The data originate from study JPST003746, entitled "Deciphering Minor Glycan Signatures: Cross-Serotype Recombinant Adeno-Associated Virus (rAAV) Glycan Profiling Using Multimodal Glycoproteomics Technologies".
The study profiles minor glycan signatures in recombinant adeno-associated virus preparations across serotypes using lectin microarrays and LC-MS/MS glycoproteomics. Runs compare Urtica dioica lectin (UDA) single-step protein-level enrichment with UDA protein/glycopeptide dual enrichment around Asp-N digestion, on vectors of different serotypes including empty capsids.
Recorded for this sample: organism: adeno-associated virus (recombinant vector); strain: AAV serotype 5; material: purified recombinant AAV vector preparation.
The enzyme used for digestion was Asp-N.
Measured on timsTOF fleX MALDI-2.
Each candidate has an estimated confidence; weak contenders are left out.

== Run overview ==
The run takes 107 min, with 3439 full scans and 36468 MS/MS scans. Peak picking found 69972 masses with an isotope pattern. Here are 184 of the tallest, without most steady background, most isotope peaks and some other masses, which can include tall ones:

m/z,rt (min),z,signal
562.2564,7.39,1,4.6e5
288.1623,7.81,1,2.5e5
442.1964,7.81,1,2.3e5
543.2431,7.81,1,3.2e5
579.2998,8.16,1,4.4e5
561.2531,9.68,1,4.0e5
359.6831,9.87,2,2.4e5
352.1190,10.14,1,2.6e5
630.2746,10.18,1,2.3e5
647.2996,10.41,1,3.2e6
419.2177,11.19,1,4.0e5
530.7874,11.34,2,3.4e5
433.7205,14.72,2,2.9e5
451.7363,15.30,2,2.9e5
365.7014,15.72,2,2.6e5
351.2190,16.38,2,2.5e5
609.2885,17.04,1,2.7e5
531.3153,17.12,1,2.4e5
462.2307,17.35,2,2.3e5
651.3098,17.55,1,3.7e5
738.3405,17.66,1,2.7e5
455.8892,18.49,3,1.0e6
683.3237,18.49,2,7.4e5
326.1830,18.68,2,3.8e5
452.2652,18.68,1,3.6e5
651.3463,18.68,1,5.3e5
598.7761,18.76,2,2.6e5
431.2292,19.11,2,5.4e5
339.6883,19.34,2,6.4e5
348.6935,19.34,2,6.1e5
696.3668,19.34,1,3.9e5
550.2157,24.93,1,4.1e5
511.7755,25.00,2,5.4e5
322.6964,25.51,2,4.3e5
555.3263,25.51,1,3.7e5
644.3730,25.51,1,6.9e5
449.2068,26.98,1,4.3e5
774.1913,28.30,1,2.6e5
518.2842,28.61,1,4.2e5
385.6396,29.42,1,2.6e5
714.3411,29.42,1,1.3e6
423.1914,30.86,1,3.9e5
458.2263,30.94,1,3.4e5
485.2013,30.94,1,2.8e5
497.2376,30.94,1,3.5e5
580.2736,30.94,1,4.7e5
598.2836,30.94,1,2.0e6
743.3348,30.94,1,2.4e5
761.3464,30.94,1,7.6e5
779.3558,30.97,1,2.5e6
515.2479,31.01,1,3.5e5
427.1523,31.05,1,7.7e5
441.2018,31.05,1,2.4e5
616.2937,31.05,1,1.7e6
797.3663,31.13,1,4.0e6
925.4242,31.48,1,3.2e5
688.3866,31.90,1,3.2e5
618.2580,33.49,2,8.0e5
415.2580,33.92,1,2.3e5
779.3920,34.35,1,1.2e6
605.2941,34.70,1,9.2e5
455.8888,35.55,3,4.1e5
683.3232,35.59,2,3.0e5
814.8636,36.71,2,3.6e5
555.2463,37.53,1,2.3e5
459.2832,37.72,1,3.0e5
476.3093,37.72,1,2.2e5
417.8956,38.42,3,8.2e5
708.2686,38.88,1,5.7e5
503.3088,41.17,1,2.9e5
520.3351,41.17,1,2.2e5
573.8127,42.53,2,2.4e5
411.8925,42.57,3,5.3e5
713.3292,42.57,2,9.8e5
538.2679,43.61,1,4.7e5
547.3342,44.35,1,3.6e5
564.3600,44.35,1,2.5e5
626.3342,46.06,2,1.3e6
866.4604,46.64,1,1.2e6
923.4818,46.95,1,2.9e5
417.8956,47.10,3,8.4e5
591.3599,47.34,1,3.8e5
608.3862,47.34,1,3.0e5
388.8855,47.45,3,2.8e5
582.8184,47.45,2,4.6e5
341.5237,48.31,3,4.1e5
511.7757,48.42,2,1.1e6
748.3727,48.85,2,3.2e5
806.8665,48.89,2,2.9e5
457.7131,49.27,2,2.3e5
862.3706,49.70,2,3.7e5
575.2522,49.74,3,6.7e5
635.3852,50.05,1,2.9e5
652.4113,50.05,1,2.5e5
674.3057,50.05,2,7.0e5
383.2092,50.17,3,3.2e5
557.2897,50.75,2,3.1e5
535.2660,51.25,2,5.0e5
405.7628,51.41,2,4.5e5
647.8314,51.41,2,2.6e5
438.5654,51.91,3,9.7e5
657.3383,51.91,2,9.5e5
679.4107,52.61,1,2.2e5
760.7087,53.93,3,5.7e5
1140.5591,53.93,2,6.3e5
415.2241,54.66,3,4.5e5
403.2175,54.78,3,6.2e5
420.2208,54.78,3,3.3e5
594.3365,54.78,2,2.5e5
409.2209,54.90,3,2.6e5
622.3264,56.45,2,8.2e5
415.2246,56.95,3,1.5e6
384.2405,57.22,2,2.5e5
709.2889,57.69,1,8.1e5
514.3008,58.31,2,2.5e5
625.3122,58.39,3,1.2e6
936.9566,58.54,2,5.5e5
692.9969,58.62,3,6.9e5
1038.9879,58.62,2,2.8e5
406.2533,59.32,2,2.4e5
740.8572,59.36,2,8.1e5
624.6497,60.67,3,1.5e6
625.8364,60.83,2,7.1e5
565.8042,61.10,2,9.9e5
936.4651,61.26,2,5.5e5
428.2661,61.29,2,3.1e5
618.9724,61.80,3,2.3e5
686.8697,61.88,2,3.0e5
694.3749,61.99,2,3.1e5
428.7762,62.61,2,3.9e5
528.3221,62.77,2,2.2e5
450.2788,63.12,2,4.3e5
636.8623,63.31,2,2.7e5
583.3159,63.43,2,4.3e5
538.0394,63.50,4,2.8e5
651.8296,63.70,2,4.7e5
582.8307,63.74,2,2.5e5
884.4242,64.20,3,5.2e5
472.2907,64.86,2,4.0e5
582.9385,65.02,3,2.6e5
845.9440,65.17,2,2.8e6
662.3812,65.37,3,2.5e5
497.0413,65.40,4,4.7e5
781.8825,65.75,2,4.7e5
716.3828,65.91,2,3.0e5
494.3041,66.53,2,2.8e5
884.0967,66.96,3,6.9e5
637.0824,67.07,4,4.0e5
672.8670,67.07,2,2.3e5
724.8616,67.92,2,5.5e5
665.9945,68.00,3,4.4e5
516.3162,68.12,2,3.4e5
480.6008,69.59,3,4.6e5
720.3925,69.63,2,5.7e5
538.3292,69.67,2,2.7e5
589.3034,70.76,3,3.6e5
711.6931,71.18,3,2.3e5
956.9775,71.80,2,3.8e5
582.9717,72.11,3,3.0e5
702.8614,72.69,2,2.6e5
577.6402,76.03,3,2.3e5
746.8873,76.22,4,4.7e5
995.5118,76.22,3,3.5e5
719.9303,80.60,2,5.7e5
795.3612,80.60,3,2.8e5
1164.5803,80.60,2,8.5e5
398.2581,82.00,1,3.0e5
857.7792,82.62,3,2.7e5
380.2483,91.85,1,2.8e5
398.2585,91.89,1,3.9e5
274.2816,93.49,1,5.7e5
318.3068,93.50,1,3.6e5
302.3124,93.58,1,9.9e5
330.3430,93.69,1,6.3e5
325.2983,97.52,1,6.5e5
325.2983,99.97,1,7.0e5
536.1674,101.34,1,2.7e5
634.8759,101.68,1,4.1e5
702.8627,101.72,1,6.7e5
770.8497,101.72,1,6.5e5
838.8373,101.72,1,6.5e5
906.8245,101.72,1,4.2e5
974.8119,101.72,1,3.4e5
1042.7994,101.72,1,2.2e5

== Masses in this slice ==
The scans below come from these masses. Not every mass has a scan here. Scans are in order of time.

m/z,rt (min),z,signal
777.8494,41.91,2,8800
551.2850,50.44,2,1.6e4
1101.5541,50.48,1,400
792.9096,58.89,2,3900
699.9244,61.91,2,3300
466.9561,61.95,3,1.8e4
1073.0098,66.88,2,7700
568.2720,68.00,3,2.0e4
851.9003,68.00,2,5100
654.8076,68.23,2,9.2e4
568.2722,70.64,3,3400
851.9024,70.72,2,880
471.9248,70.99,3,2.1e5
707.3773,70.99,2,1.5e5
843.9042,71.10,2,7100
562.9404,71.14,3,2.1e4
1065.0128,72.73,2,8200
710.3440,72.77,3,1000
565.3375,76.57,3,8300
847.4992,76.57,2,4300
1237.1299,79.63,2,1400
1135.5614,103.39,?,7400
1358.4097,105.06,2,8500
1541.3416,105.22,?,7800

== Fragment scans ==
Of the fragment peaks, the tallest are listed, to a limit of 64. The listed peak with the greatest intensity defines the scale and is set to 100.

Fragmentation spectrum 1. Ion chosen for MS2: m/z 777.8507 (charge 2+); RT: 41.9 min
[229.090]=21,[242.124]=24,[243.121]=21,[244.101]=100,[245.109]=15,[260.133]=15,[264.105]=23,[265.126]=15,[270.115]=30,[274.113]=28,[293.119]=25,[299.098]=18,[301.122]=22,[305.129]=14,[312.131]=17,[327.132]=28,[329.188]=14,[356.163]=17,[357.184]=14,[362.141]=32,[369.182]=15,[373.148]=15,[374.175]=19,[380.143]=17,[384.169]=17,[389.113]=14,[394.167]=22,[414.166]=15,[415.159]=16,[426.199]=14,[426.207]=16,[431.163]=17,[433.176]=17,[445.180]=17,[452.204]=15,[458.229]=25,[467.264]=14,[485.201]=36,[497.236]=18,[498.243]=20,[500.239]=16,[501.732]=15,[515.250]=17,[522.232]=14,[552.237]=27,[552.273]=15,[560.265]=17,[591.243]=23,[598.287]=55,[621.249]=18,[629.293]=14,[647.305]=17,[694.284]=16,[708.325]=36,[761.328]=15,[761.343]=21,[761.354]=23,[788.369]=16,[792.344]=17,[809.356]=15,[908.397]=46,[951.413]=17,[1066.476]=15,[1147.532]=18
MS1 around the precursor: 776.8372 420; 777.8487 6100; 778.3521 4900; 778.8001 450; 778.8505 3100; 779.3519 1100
Top candidate: DGALTGTYESAVGNAE, probability 90%
Peak assignments:
560.265  y6
647.305  y7 +S
357.184  b4
458.229  b5 +T
515.250  b6 +G
908.397  b9 +TYE
1066.476  b11 +SA
629.293  y7-18
497.236  b6-18
598.287  b7-18
761.343  b8-18
1147.532  b12-18
394.167  int(TYE)

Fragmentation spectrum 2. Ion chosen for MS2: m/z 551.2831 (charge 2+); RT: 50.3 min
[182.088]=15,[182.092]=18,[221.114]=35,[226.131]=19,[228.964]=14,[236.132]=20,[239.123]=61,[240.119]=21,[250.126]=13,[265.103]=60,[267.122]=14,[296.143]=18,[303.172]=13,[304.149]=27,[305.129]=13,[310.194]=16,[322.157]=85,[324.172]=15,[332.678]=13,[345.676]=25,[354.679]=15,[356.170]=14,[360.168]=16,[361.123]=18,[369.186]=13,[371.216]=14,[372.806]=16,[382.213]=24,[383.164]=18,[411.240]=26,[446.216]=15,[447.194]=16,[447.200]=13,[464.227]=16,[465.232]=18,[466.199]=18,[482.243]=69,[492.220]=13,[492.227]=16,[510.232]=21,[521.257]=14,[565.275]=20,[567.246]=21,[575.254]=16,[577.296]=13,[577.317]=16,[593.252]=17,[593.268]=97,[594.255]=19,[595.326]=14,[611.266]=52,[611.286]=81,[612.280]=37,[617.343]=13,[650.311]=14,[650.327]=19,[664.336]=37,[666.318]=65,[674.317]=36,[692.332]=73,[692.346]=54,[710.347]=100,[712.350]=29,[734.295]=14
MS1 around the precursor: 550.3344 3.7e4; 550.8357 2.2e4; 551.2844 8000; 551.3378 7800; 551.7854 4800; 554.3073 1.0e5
Top candidate: DGVTHTVPIY, probability 90%
Peak assignments:
510.232  b5
611.286  b6 +T
710.347  b7 +V
492.220  b5-18
593.268  b6-18
692.332  b7-18

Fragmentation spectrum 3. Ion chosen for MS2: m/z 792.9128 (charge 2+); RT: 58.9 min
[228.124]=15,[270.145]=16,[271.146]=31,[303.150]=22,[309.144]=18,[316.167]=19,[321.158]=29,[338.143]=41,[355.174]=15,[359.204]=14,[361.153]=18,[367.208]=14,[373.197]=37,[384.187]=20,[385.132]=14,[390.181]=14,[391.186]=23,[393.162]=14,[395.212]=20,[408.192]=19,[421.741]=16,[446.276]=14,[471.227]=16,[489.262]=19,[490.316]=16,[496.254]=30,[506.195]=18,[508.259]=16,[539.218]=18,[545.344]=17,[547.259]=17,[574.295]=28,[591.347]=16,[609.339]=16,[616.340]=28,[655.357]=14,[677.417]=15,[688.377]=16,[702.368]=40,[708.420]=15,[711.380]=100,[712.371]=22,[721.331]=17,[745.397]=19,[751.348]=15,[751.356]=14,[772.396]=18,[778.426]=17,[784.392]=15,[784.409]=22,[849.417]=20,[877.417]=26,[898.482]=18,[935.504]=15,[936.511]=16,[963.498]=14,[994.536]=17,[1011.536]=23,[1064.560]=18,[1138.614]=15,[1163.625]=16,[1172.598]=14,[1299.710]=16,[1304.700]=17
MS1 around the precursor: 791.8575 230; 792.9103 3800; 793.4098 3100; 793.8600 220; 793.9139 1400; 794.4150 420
Top candidate: VGNAESRYVLTGRY, probability 80%; something else, probability 20%
Peak assignments:
496.254  y4
609.339  y5 +L
471.227  b5
877.417  b8 +SRY
702.368  b13^2
321.158  y2-17
1172.598  b11-18
784.392  p-17^2

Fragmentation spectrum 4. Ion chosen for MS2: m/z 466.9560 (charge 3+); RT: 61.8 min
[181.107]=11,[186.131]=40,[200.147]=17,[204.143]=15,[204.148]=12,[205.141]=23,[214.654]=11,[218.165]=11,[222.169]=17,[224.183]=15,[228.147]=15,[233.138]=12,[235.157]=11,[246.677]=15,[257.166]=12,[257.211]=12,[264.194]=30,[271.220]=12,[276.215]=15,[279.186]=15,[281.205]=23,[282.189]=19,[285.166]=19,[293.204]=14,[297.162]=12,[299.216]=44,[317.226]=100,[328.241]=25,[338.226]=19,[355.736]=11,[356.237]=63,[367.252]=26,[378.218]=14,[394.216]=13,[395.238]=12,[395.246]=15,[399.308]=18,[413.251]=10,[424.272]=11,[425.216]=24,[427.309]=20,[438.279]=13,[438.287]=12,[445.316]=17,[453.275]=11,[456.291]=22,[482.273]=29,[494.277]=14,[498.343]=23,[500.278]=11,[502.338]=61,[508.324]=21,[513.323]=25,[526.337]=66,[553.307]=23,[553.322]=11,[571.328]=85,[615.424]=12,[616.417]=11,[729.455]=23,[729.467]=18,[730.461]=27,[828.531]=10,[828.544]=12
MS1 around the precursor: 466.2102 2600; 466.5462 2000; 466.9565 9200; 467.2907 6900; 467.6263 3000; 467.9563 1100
Top candidate: DGAKKAVGGLGKLGK, probability 90%
Peak assignments:
445.316  y4
502.338  y5 +G
615.424  y6 +L
729.467  y8 +GG
828.531  y9 +V
571.328  b6
427.309  y4-18
482.273  b5-18
553.307  b6-18

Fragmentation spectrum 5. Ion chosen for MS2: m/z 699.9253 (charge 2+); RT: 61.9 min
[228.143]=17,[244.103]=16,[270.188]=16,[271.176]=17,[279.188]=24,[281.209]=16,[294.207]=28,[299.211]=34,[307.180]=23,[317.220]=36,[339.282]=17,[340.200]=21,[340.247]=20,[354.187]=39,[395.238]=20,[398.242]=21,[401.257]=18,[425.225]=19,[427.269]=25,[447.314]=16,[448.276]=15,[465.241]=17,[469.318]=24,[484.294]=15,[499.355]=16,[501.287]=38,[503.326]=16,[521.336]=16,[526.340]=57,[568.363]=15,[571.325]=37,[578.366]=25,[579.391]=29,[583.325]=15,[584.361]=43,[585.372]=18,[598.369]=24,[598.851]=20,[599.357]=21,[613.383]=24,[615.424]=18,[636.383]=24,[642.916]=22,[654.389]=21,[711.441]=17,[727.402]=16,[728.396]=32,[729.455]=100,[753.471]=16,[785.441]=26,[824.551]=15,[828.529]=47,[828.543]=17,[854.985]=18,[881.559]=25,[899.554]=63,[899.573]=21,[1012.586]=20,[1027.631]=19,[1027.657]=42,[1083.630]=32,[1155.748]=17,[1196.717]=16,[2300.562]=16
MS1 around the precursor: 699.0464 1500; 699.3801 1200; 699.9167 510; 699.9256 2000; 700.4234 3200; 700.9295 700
Same neutral mass as scan 4, at another charge and at about the same time. Recurring here: that scan's b6, y6, y8 and y9.
Top candidate: DGAKKAVGGLGKLGK, probability 99%
Peak assignments:
317.220  y3 +LGK
615.424  y6 +LGK
729.455  y8 +GG
828.529  y9 +V
899.573  y10 +A
1027.657  y11 +K
1155.748  y12 +K
571.325  b6
727.402  b8 +VG
598.369  b13^2
299.211  y3-18

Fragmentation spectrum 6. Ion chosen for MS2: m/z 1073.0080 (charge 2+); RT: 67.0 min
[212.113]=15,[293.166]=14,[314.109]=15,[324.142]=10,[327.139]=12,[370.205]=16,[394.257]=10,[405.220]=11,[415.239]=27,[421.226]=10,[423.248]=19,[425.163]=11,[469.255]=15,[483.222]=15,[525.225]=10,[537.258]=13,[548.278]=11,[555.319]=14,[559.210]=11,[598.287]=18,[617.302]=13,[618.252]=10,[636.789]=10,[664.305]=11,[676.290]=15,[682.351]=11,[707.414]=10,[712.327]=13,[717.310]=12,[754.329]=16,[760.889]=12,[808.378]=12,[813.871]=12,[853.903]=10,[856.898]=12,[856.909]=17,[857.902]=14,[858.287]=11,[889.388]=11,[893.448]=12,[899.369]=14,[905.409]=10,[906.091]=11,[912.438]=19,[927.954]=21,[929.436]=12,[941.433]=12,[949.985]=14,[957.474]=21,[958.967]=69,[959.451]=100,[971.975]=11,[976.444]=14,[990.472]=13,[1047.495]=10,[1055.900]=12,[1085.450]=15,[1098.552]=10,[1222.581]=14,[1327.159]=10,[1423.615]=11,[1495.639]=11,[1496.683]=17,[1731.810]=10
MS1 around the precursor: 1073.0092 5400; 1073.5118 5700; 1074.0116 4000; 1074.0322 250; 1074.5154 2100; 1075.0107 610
Top candidate: DIPNPIGSENSEKTTM[+15.9949]PLW, probability 60%; something else, probability 40%
Peak assignments:
415.239  y3 +PLW
1222.581  y10
958.967  y17^2
537.258  b5
856.898  b16-18^2
905.409  b17-18^2

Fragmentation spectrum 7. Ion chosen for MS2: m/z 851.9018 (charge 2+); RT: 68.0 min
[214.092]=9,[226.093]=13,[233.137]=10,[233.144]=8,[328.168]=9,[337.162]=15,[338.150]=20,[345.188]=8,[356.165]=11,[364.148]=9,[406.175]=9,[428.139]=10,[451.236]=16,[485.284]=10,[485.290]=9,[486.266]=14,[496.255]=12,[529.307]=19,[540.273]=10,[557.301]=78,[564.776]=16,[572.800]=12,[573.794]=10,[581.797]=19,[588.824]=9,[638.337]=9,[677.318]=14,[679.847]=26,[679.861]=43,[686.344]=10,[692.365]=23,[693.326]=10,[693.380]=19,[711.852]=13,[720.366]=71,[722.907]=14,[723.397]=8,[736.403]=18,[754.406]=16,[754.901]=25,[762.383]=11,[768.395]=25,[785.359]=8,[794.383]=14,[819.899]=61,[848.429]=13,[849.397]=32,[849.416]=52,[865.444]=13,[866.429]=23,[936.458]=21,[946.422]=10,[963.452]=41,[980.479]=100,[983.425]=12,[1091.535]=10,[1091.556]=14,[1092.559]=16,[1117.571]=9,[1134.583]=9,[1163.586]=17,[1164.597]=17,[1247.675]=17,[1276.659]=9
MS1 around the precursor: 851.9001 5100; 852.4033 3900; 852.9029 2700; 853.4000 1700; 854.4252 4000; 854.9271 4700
Top candidate: DRTIAYENKALM[+15.9949]LC[+45.9877], probability 90%
Peak assignments:
428.139  y3 +M[+15.9949]LC[+45.9877]
983.425  y8
794.383  y13^2
486.266  b4
557.301  b5 +A
720.366  b6 +Y
849.416  b7 +E
963.452  b8 +N
1091.556  b9 +K
581.797  b10^2 +A
638.337  b11^2 +L
711.852  b12^2 +M[+15.9949]
768.395  b13^2 +L
762.383  y13-64^2
540.273  b5-17
946.422  b8-17
572.800  b10-18^2
345.188  a3
529.307  a5
819.899  p-64^2
364.148  int(AYE)
1092.559  b9 M+1

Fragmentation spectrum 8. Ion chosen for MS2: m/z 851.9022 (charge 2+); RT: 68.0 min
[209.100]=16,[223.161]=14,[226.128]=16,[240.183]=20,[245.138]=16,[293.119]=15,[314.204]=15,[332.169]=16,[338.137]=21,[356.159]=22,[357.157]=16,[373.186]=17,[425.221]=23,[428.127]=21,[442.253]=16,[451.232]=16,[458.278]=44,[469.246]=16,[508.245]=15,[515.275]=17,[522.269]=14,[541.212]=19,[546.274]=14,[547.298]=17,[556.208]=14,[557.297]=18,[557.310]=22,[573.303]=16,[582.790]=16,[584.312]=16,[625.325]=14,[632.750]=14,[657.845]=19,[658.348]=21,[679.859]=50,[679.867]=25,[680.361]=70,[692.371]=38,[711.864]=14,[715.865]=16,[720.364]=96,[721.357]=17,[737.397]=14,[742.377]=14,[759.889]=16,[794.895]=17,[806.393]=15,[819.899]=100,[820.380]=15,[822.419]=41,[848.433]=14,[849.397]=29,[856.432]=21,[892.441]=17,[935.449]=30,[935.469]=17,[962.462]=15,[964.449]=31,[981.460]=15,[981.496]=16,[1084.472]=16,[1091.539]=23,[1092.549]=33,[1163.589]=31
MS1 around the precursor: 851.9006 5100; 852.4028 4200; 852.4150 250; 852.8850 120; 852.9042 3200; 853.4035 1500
Same precursor as scan 7 and at about the same time. The peaks in common include that scan's b5, b6, b7, b9 and b12^2.
Top candidate: DRTIAYENKALM[+15.9949]LC[+45.9877], probability 70%; something else, probability 30%
Peak assignments:
428.127  y3 +M[+15.9949]LC[+45.9877]
541.212  y4 +L
373.186  b3 +DRT
557.310  b5 +IA
720.364  b6 +Y
849.397  b7 +E
1091.539  b9 +NK
546.274  b9^2
711.864  b12^2 +ALM[+15.9949]
356.159  b3-17
469.246  b4-17
759.889  b13-17^2
692.371  a6
819.899  p-64^2

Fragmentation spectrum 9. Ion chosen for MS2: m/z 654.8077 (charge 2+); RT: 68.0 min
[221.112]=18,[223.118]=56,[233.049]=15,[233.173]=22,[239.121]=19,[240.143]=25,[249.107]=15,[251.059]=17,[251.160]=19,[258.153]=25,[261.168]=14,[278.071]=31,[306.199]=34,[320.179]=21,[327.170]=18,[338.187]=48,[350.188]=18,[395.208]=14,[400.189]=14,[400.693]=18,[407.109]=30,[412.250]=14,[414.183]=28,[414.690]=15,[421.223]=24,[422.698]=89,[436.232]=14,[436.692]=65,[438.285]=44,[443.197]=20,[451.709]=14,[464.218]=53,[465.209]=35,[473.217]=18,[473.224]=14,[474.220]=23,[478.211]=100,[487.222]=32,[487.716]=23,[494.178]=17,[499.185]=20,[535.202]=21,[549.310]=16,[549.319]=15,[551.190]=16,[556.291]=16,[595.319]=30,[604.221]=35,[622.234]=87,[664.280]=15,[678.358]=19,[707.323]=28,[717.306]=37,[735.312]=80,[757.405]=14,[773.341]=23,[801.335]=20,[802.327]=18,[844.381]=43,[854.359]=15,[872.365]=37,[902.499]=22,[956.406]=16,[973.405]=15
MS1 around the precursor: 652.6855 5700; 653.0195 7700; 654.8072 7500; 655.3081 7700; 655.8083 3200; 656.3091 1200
Top candidate: AGC[+45.9877]EKSLHTLFG, probability 55%; something else, probability 45%
Peak assignments:
902.499  y8
407.109  b4
535.202  b5 +K
622.234  b6 +S
735.312  b7 +L
872.365  b8 +H
436.692  b8^2
973.405  b9 +T
487.222  b9^2
556.291  y5-18
604.221  b6-18
717.306  b7-18
854.359  b8-18
956.406  b9-17
478.211  b9-18^2
707.323  a7
844.381  a8
494.178  int(C[+45.9877]EKS)

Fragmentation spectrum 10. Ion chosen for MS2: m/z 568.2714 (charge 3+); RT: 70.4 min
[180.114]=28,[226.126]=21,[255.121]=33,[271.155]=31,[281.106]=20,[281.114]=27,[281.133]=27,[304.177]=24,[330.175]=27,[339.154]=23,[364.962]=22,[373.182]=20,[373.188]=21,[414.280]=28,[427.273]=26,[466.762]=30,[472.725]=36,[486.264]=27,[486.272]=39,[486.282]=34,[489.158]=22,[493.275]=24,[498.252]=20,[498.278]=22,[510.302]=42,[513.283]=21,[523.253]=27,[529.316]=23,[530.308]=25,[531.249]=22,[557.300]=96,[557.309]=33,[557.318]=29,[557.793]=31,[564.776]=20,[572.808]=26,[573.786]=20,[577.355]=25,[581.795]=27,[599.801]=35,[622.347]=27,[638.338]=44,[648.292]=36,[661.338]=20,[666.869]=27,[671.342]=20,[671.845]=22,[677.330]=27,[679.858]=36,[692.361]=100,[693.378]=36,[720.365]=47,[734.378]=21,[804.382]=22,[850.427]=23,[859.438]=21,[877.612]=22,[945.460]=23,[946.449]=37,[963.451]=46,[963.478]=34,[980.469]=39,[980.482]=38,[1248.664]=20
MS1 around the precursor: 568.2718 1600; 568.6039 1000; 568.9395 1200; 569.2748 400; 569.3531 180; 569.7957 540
The same neutral mass as scan 7, in a different charge state, but 2 min later. Recurring here: that scan's b4, b5, b6, b8, b10^2 and b11^2.
Top candidate: DRTIAYENKALM[+15.9949]LC[+45.9877], probability 90%
Peak assignments:
373.182  b3 +DRT
486.264  b4 +I
557.300  b5 +A
720.365  b6 +Y
963.451  b8 +EN
581.795  b10^2 +KA
638.338  b11^2 +L

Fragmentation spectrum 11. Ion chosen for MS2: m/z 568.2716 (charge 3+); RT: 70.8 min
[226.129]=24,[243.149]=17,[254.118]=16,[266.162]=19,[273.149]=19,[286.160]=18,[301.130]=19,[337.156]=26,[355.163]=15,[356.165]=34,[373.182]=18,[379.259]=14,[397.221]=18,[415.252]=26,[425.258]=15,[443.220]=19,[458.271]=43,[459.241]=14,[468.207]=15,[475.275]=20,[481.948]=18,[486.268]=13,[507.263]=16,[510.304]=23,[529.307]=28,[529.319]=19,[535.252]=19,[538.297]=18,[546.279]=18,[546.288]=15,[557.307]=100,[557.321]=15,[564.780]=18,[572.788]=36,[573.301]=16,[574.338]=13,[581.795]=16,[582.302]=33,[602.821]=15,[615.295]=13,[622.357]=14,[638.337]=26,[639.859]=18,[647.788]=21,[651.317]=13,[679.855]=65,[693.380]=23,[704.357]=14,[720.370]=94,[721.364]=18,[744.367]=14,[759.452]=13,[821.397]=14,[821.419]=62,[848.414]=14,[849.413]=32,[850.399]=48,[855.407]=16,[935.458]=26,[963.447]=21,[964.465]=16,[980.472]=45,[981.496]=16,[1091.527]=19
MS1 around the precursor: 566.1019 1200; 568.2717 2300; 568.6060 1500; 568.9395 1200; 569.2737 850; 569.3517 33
Same precursor as scan 10 and at about the same time. Shared peaks include that scan's b3, b4, b5, b6, b8, b10^2 and b11^2.
Top candidate: DRTIAYENKALM[+15.9949]LC[+45.9877], probability 90%
Peak assignments:
373.182  b3 +DRT
486.268  b4 +I
557.307  b5 +A
720.370  b6 +Y
849.413  b7 +E
963.447  b8 +N
546.279  b9^2 +K
581.795  b10^2 +A
638.337  b11^2 +L
572.788  b10-18^2
458.271  a4
529.307  a5
821.419  a7
935.458  a8
535.252  int(YENK)

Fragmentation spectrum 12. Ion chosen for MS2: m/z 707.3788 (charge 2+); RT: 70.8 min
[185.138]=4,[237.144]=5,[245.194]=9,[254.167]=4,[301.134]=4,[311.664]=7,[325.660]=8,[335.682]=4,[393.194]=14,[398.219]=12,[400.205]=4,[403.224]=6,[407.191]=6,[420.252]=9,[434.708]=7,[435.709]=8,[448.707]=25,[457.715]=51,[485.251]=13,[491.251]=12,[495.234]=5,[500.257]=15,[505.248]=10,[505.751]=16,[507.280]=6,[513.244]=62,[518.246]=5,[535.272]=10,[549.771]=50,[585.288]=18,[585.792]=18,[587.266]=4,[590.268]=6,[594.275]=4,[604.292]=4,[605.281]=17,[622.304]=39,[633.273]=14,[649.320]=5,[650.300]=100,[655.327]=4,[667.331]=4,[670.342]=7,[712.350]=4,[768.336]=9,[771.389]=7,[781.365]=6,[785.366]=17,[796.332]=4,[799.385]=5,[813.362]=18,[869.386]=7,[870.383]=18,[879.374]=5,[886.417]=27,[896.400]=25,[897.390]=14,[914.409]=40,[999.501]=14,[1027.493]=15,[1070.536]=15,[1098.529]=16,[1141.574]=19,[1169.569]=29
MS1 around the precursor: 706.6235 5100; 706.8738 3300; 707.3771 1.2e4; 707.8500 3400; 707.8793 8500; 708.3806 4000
Top candidate: DSGPRHYTIAALL, probability 99%
Peak assignments:
513.244  b5
650.300  b6 +H
813.362  b7 +Y
407.191  b7^2
914.409  b8 +T
457.715  b8^2
1027.493  b9 +I
1098.529  b10 +A
549.771  b10^2
1169.569  b11 +A
585.288  b11^2
495.234  b5-18
633.273  b6-17
796.332  b7-17
896.400  b8-18
897.390  b8-17
448.707  b8-18^2
505.248  b9-18^2
622.304  a6
785.366  a7
886.417  a8
999.501  a9
1070.536  a10
1141.574  a11
655.327  int(PRHYT)
585.792  b11^2 M+1

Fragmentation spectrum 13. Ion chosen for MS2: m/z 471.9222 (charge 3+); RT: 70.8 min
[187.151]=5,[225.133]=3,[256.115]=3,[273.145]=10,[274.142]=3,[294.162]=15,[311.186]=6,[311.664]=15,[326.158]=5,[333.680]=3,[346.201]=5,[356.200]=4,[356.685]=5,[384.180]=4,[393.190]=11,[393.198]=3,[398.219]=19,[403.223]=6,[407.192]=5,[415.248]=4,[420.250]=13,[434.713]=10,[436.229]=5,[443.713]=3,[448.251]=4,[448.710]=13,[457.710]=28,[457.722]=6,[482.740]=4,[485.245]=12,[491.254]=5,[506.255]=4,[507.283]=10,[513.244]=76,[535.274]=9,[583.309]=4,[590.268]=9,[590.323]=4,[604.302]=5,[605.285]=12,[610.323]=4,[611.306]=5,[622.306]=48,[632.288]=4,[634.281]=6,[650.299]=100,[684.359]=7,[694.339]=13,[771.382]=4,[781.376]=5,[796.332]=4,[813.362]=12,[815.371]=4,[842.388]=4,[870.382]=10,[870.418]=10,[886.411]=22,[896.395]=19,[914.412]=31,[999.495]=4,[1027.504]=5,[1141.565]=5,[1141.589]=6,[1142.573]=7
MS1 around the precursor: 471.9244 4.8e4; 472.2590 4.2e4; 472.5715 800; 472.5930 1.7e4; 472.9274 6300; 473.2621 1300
The same neutral mass as scan 12, at another charge and at about the same time. The peaks in common include that scan's b5, b6, b7, b7^2, b8, b8^2 and b9.
Top candidate: DSGPRHYTIAALL, probability 75%; something else, probability 25%
Peak assignments:
513.244  b5
650.299  b6 +H
813.362  b7 +Y
407.192  b7^2
914.412  b8 +T
457.710  b8^2
1027.504  b9 +I
632.288  b6-18
796.332  b7-17
896.395  b8-18
448.710  b8-18^2
485.245  a5
622.306  a6
311.186  int(GPR)
398.219  int(SGPR)

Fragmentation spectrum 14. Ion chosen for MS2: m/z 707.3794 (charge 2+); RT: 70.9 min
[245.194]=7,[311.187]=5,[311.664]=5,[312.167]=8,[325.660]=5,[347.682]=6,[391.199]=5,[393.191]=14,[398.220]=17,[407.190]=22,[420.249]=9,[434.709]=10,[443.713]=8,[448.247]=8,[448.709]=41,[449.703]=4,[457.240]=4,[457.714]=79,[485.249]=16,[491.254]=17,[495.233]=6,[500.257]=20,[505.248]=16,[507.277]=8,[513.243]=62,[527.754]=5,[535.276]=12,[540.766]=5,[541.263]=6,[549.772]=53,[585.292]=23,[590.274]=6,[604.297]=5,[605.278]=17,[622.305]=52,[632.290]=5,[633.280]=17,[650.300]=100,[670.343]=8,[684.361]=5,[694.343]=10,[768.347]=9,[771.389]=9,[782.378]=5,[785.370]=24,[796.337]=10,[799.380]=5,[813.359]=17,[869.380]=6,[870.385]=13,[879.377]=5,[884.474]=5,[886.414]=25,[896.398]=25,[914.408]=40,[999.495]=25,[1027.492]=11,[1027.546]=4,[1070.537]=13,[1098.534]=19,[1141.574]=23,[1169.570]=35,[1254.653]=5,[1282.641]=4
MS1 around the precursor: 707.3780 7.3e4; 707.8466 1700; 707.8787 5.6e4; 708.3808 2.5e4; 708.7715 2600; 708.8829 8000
The same precursor as scan 12 and at about the same time. The peaks in common include that scan's b7^2, b8, b8^2, b9, b10, b10^2, b11 and b11^2.
Top candidate: DSGPRHYTIAALL, probability 99%
Peak assignments:
513.243  b5
650.300  b6 +H
325.660  b6^2
813.359  b7 +Y
407.190  b7^2
914.408  b8 +T
457.714  b8^2
1027.492  b9 +I
1098.534  b10 +A
549.772  b10^2
1169.570  b11 +A
585.292  b11^2
1282.641  b12 +L
495.233  b5-18
632.290  b6-18
633.280  b6-17
796.337  b7-17
896.398  b8-18
448.709  b8-18^2
505.248  b9-18^2
540.766  b10-18^2
541.263  b10-17^2
485.249  a5
622.305  a6
785.370  a7
886.414  a8
999.495  a9
1070.537  a10
1141.574  a11
1254.653  a12

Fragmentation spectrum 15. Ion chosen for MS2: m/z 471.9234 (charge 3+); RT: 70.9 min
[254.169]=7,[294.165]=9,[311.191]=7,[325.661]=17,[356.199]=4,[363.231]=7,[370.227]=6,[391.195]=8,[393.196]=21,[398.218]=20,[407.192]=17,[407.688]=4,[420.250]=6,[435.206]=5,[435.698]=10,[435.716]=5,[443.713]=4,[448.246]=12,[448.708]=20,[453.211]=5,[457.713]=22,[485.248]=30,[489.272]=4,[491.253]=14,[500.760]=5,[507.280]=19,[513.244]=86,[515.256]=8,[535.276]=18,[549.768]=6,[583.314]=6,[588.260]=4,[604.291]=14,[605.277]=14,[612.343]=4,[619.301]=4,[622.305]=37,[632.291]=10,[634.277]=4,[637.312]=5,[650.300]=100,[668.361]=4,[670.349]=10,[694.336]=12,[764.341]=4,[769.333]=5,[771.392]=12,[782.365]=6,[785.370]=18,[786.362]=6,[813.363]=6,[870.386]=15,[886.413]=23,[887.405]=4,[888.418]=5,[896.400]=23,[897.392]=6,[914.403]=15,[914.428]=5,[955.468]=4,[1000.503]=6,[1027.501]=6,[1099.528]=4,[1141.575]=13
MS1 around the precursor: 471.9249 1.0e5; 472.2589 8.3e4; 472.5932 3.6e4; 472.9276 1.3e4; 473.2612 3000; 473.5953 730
The same neutral mass as scan 14, at another charge and at about the same time. Recurring here: scan 14's b5, b6, b7, b7^2, b8, b8^2, b9 and b10^2.
Top candidate: DSGPRHYTIAALL, probability 99%
Peak assignments:
513.244  b5
650.300  b6 +H
813.363  b7 +Y
407.192  b7^2
914.403  b8 +T
457.713  b8^2
1027.501  b9 +I
549.768  b10^2 +A
632.291  b6-18
896.400  b8-18
897.392  b8-17
448.708  b8-18^2
485.248  a5
622.305  a6
785.370  a7
886.413  a8
398.218  int(SGPR)
448.246  int(GPRH)

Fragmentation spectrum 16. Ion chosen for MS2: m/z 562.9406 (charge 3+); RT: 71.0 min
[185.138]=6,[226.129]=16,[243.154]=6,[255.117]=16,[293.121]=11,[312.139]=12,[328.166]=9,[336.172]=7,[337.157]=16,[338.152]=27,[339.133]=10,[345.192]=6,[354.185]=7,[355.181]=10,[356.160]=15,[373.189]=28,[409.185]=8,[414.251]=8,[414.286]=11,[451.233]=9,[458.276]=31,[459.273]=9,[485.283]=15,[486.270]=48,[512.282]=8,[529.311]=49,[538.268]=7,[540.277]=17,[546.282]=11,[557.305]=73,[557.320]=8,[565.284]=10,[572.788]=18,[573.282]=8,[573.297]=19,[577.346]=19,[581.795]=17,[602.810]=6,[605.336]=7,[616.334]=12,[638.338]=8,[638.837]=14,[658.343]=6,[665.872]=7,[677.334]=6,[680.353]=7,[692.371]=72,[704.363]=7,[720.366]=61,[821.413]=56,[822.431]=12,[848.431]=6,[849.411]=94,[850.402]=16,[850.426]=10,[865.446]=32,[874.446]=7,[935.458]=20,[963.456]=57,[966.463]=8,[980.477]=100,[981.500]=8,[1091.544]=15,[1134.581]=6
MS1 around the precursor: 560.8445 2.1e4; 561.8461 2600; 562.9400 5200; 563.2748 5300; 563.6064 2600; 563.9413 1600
Against scan 7, the neutral mass is about 15.99 Da lighter. Recurring here: scan 7's b4, b5, b6, b7, b8, b9, b10^2 and b11^2.
Top candidate: DRTIAYENKALMLC[+45.9877], probability 90%
Peak assignments:
373.189  b3 +DRT
486.270  b4 +I
557.305  b5 +A
720.366  b6 +Y
849.411  b7 +E
963.456  b8 +N
1091.544  b9 +K
546.282  b9^2
581.795  b10^2 +A
638.338  b11^2 +L
356.160  b3-17
540.277  b5-17
572.788  b10-18^2
573.282  b10-17^2
345.192  a3
529.311  a5
692.371  a6
821.413  a7
935.458  a8

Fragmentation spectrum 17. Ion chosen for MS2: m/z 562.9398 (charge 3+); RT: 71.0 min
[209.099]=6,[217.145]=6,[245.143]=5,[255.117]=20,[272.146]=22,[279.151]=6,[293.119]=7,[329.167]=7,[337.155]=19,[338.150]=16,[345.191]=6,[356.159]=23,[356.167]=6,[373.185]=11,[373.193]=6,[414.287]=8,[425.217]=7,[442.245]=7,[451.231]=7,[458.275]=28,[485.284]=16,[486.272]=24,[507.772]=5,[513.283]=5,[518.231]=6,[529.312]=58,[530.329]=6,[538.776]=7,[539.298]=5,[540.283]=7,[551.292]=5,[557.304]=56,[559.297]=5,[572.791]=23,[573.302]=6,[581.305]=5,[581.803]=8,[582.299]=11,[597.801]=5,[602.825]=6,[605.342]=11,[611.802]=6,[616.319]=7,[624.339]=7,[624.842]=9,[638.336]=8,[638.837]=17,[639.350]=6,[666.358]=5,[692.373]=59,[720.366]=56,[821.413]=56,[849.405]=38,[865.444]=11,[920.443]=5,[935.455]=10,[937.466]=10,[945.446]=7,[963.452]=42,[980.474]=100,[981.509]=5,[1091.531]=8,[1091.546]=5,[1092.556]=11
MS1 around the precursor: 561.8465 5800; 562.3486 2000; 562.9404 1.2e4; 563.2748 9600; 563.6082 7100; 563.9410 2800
The same precursor as scan 16 and at about the same time. Shared peaks include that scan's b4, b5, b6, b7, b8, b9, b10^2 and b11^2.
Top candidate: DRTIAYENKALMLC[+45.9877], probability 90%
Peak assignments:
373.185  b3 +DRT
486.272  b4 +I
557.304  b5 +A
279.151  b5^2
720.366  b6 +Y
849.405  b7 +E
425.217  b7^2
963.452  b8 +N
1091.546  b9 +K
581.803  b10^2 +A
638.336  b11^2 +L
356.159  b3-17
539.298  b5-18
540.283  b5-17
945.446  b8-18
572.791  b10-18^2
345.191  a3
529.312  a5
692.373  a6
821.413  a7
935.455  a8

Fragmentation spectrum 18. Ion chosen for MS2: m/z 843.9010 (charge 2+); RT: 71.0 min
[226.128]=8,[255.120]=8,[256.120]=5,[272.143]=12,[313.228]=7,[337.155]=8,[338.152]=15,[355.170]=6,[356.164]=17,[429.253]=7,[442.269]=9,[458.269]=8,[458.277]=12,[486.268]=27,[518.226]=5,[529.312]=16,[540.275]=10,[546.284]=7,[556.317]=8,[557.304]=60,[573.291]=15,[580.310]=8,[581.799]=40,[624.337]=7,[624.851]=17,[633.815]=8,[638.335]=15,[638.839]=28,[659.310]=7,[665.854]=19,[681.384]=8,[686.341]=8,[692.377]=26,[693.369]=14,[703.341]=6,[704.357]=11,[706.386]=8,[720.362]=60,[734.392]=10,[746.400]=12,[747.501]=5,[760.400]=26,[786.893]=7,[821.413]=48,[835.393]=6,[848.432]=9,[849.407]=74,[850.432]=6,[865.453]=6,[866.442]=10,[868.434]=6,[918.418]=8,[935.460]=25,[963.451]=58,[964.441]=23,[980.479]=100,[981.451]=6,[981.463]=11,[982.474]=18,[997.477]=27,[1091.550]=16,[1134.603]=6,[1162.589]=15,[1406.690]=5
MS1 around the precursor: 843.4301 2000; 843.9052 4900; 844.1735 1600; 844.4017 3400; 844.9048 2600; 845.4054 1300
The same neutral mass as scan 17, in a different charge state and at about the same time. Shared peaks include that scan's b4, b5, b6, b7, b8, b9, b10^2 and b11^2.
Top candidate: DRTIAYENKALMLC[+45.9877], probability 90%
Peak assignments:
486.268  b4
557.304  b5 +A
720.362  b6 +Y
849.407  b7 +E
963.451  b8 +N
1091.550  b9 +K
546.284  b9^2
1162.589  b10 +A
581.799  b10^2
638.335  b11^2 +L
1406.690  b12 +M
760.400  b13^2 +L
355.170  b3-18
540.275  b5-17
703.341  b6-17
573.291  b10-17^2
458.269  a4
529.312  a5
692.377  a6
821.413  a7
935.460  a8
835.393  p-17^2
429.253  int(ALML)

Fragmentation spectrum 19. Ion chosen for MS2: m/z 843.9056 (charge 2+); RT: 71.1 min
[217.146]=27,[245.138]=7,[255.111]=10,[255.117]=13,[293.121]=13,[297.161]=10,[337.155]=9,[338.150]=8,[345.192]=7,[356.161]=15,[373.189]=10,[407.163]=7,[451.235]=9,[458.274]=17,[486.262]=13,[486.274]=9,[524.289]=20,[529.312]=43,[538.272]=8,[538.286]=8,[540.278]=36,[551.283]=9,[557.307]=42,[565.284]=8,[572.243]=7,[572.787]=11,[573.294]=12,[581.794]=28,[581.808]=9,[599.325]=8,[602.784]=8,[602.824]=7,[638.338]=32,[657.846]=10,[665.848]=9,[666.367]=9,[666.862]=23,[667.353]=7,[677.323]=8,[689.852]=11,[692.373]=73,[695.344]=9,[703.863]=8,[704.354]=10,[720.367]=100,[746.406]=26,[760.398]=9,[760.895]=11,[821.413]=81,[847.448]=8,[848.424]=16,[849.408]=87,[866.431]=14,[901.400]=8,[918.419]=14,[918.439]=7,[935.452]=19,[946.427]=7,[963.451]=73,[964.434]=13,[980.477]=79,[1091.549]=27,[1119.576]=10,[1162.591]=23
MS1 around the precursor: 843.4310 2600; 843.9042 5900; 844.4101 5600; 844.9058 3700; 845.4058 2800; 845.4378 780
The same neutral mass as scan 17, in a different charge state and at about the same time. Shared peaks include that scan's b4, b5, b6, b7, b8, b9, b10^2 and b11^2.
Top candidate: DRTIAYENKALMLC[+45.9877], probability 90%
Peak assignments:
373.189  b3 +DRT
486.262  b4 +I
557.307  b5 +A
720.367  b6 +Y
849.408  b7 +E
963.451  b8 +N
1091.549  b9 +K
1162.591  b10 +A
581.794  b10^2
638.338  b11^2 +L
703.863  b12^2 +M
760.398  b13^2 +L
255.111  b2-17
356.161  b3-17
540.278  b5-17
946.427  b8-17
572.787  b10-18^2
573.294  b10-17^2
695.344  b12-17^2
345.192  a3
458.274  a4
529.312  a5
692.373  a6
821.413  a7
935.452  a8
760.895  b13^2 M+1

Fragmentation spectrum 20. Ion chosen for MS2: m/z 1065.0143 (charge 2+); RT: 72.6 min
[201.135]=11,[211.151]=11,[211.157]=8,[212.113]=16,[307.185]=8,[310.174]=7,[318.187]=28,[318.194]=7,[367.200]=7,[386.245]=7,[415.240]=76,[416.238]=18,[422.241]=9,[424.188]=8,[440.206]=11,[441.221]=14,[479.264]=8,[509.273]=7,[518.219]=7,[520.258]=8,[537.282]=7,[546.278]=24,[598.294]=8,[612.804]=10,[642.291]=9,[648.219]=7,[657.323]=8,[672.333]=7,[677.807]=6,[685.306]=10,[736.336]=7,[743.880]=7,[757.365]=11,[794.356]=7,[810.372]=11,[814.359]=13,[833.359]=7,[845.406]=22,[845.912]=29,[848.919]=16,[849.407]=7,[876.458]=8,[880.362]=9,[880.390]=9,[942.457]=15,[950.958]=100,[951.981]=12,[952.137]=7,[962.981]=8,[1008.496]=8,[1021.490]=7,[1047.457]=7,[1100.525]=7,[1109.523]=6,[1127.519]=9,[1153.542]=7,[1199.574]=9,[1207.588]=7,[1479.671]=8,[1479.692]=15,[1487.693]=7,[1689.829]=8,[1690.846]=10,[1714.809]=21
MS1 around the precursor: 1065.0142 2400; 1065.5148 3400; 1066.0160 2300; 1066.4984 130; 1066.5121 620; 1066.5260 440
Top candidate: DIPNPIGSENSEKTTMPLW, probability 90%
Peak assignments:
318.187  y2 +LW
415.240  y3 +P
546.278  y4 +M
876.458  y7 +KTT
1479.671  y13
1689.829  y15 +PI
845.406  y15^2
950.958  y17^2 +PN
440.206  b4
1714.809  b16
962.981  b18^2 +PL
942.457  y17-17^2
849.407  b16-17^2
422.241  int(IPNP)
479.264  int(PNPIG)
845.912  y15^2 M+1
1690.846  y15 M+1

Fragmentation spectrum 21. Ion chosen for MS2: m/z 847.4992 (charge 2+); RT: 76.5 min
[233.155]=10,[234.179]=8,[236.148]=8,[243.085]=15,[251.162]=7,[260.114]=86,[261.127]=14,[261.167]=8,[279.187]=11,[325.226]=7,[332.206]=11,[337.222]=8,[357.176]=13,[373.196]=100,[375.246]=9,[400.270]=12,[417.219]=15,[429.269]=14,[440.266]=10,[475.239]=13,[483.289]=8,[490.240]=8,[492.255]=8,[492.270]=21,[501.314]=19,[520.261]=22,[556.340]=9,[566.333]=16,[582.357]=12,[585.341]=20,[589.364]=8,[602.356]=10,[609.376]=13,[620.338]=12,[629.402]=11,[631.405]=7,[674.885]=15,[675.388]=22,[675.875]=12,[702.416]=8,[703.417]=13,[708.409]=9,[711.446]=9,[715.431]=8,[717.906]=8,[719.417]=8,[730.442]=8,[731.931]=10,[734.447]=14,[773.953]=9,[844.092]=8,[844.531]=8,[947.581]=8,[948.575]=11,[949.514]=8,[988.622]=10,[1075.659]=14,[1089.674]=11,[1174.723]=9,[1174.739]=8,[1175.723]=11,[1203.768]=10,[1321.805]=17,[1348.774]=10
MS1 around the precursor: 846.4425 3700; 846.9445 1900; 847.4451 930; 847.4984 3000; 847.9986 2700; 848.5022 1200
Top candidate: MQIFVKTLTGKTITL, probability 90%
Peak assignments:
947.581  y9
1075.659  y10 +K
1174.739  y11 +V
1321.805  y12 +F
373.196  b3 +MQI
520.261  b4 +F
1348.774  b12
674.885  b12^2
429.269  y4-18
715.431  y7-18
243.085  b2-17
675.388  b12^2 M+1

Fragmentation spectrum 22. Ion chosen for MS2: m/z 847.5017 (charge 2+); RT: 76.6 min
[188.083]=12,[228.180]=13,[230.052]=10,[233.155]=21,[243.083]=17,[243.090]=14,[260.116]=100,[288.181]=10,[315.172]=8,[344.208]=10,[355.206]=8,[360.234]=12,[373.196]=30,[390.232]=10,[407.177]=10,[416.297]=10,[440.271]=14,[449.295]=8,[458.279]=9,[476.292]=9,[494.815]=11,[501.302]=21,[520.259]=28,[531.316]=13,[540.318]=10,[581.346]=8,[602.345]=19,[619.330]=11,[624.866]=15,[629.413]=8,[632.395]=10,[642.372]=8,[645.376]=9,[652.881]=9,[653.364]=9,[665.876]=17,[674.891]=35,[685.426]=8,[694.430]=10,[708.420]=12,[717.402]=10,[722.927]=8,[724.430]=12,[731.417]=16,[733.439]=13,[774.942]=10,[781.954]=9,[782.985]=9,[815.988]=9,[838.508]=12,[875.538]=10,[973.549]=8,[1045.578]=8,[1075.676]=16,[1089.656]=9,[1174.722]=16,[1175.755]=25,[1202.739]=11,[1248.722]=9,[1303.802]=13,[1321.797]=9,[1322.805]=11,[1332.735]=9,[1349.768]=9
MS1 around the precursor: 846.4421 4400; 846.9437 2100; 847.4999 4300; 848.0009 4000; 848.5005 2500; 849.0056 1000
Same precursor as scan 21 and at about the same time. The peaks in common include that scan's b3, b4, b12^2, y10, y11 and y12.
Top candidate: MQIFVKTLTGKTITL, probability 99%
Peak assignments:
632.395  y6
733.439  y7 +T
1075.676  y10 +KTL
1174.722  y11 +V
1321.797  y12 +F
373.196  b3 +MQI
520.259  b4 +F
619.330  b5 +V
674.891  b12^2
731.417  b13^2 +I
781.954  b14^2 +T
1303.802  y12-18
243.083  b2-17
1045.578  b9-17
665.876  b12-18^2
722.927  b13-17^2
838.508  p-18^2
1322.805  y12 M+1

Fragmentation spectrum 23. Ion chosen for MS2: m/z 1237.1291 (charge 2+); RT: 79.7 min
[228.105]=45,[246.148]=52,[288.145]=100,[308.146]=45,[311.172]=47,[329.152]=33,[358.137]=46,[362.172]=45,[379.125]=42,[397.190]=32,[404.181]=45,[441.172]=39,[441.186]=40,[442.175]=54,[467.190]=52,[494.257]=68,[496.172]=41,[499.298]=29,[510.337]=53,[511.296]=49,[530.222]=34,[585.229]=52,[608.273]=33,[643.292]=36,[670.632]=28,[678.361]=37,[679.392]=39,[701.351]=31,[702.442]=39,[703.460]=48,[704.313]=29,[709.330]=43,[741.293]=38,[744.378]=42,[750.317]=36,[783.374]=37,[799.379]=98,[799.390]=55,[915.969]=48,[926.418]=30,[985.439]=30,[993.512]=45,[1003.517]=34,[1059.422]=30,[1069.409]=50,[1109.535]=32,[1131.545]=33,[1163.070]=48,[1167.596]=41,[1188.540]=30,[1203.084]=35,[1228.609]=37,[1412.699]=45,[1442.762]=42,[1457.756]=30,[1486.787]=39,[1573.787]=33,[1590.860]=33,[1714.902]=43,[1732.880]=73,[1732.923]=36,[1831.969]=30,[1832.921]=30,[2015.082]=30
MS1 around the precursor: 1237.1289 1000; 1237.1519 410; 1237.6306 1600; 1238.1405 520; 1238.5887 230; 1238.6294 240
Top candidate: DQNTAIVGSTTGSNYYVRILSTI, probability 90%
Peak assignments:
702.442  y6
1486.787  y13
915.969  y17^2
2015.082  y19 +AI
358.137  b3 +DQN
530.222  b5 +TA
799.390  b8 +IVG
441.172  b4-18
1163.070  b22-17^2
1228.609  p-17^2

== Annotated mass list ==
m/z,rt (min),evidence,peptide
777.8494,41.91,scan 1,DGALTGTYESAVGNAE
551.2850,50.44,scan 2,DGVTHTVPIY
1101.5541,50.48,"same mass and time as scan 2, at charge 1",DGVTHTVPIY
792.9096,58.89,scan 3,VGNAESRYVLTGRY (uncertain)
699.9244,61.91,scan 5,DGAKKAVGGLGKLGK
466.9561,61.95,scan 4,DGAKKAVGGLGKLGK
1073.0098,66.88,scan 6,DIPNPIGSENSEKTTM[+15.9949]PLW (uncertain)
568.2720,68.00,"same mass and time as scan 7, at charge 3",DRTIAYENKALM[+15.9949]LC[+45.9877]
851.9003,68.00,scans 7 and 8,DRTIAYENKALM[+15.9949]LC[+45.9877]
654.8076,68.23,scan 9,AGC[+45.9877]EKSLHTLFG (uncertain)
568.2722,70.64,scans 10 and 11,DRTIAYENKALM[+15.9949]LC[+45.9877]
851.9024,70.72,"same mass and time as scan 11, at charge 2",DRTIAYENKALM[+15.9949]LC[+45.9877]
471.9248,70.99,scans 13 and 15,DSGPRHYTIAALL
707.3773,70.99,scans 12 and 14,DSGPRHYTIAALL
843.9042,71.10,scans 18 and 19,DRTIAYENKALMLC[+45.9877]
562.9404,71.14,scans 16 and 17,DRTIAYENKALMLC[+45.9877]
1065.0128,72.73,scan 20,DIPNPIGSENSEKTTMPLW
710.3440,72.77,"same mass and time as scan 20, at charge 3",DIPNPIGSENSEKTTMPLW
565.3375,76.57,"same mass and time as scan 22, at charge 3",MQIFVKTLTGKTITL
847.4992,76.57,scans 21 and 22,MQIFVKTLTGKTITL
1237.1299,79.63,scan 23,DQNTAIVGSTTGSNYYVRILSTI
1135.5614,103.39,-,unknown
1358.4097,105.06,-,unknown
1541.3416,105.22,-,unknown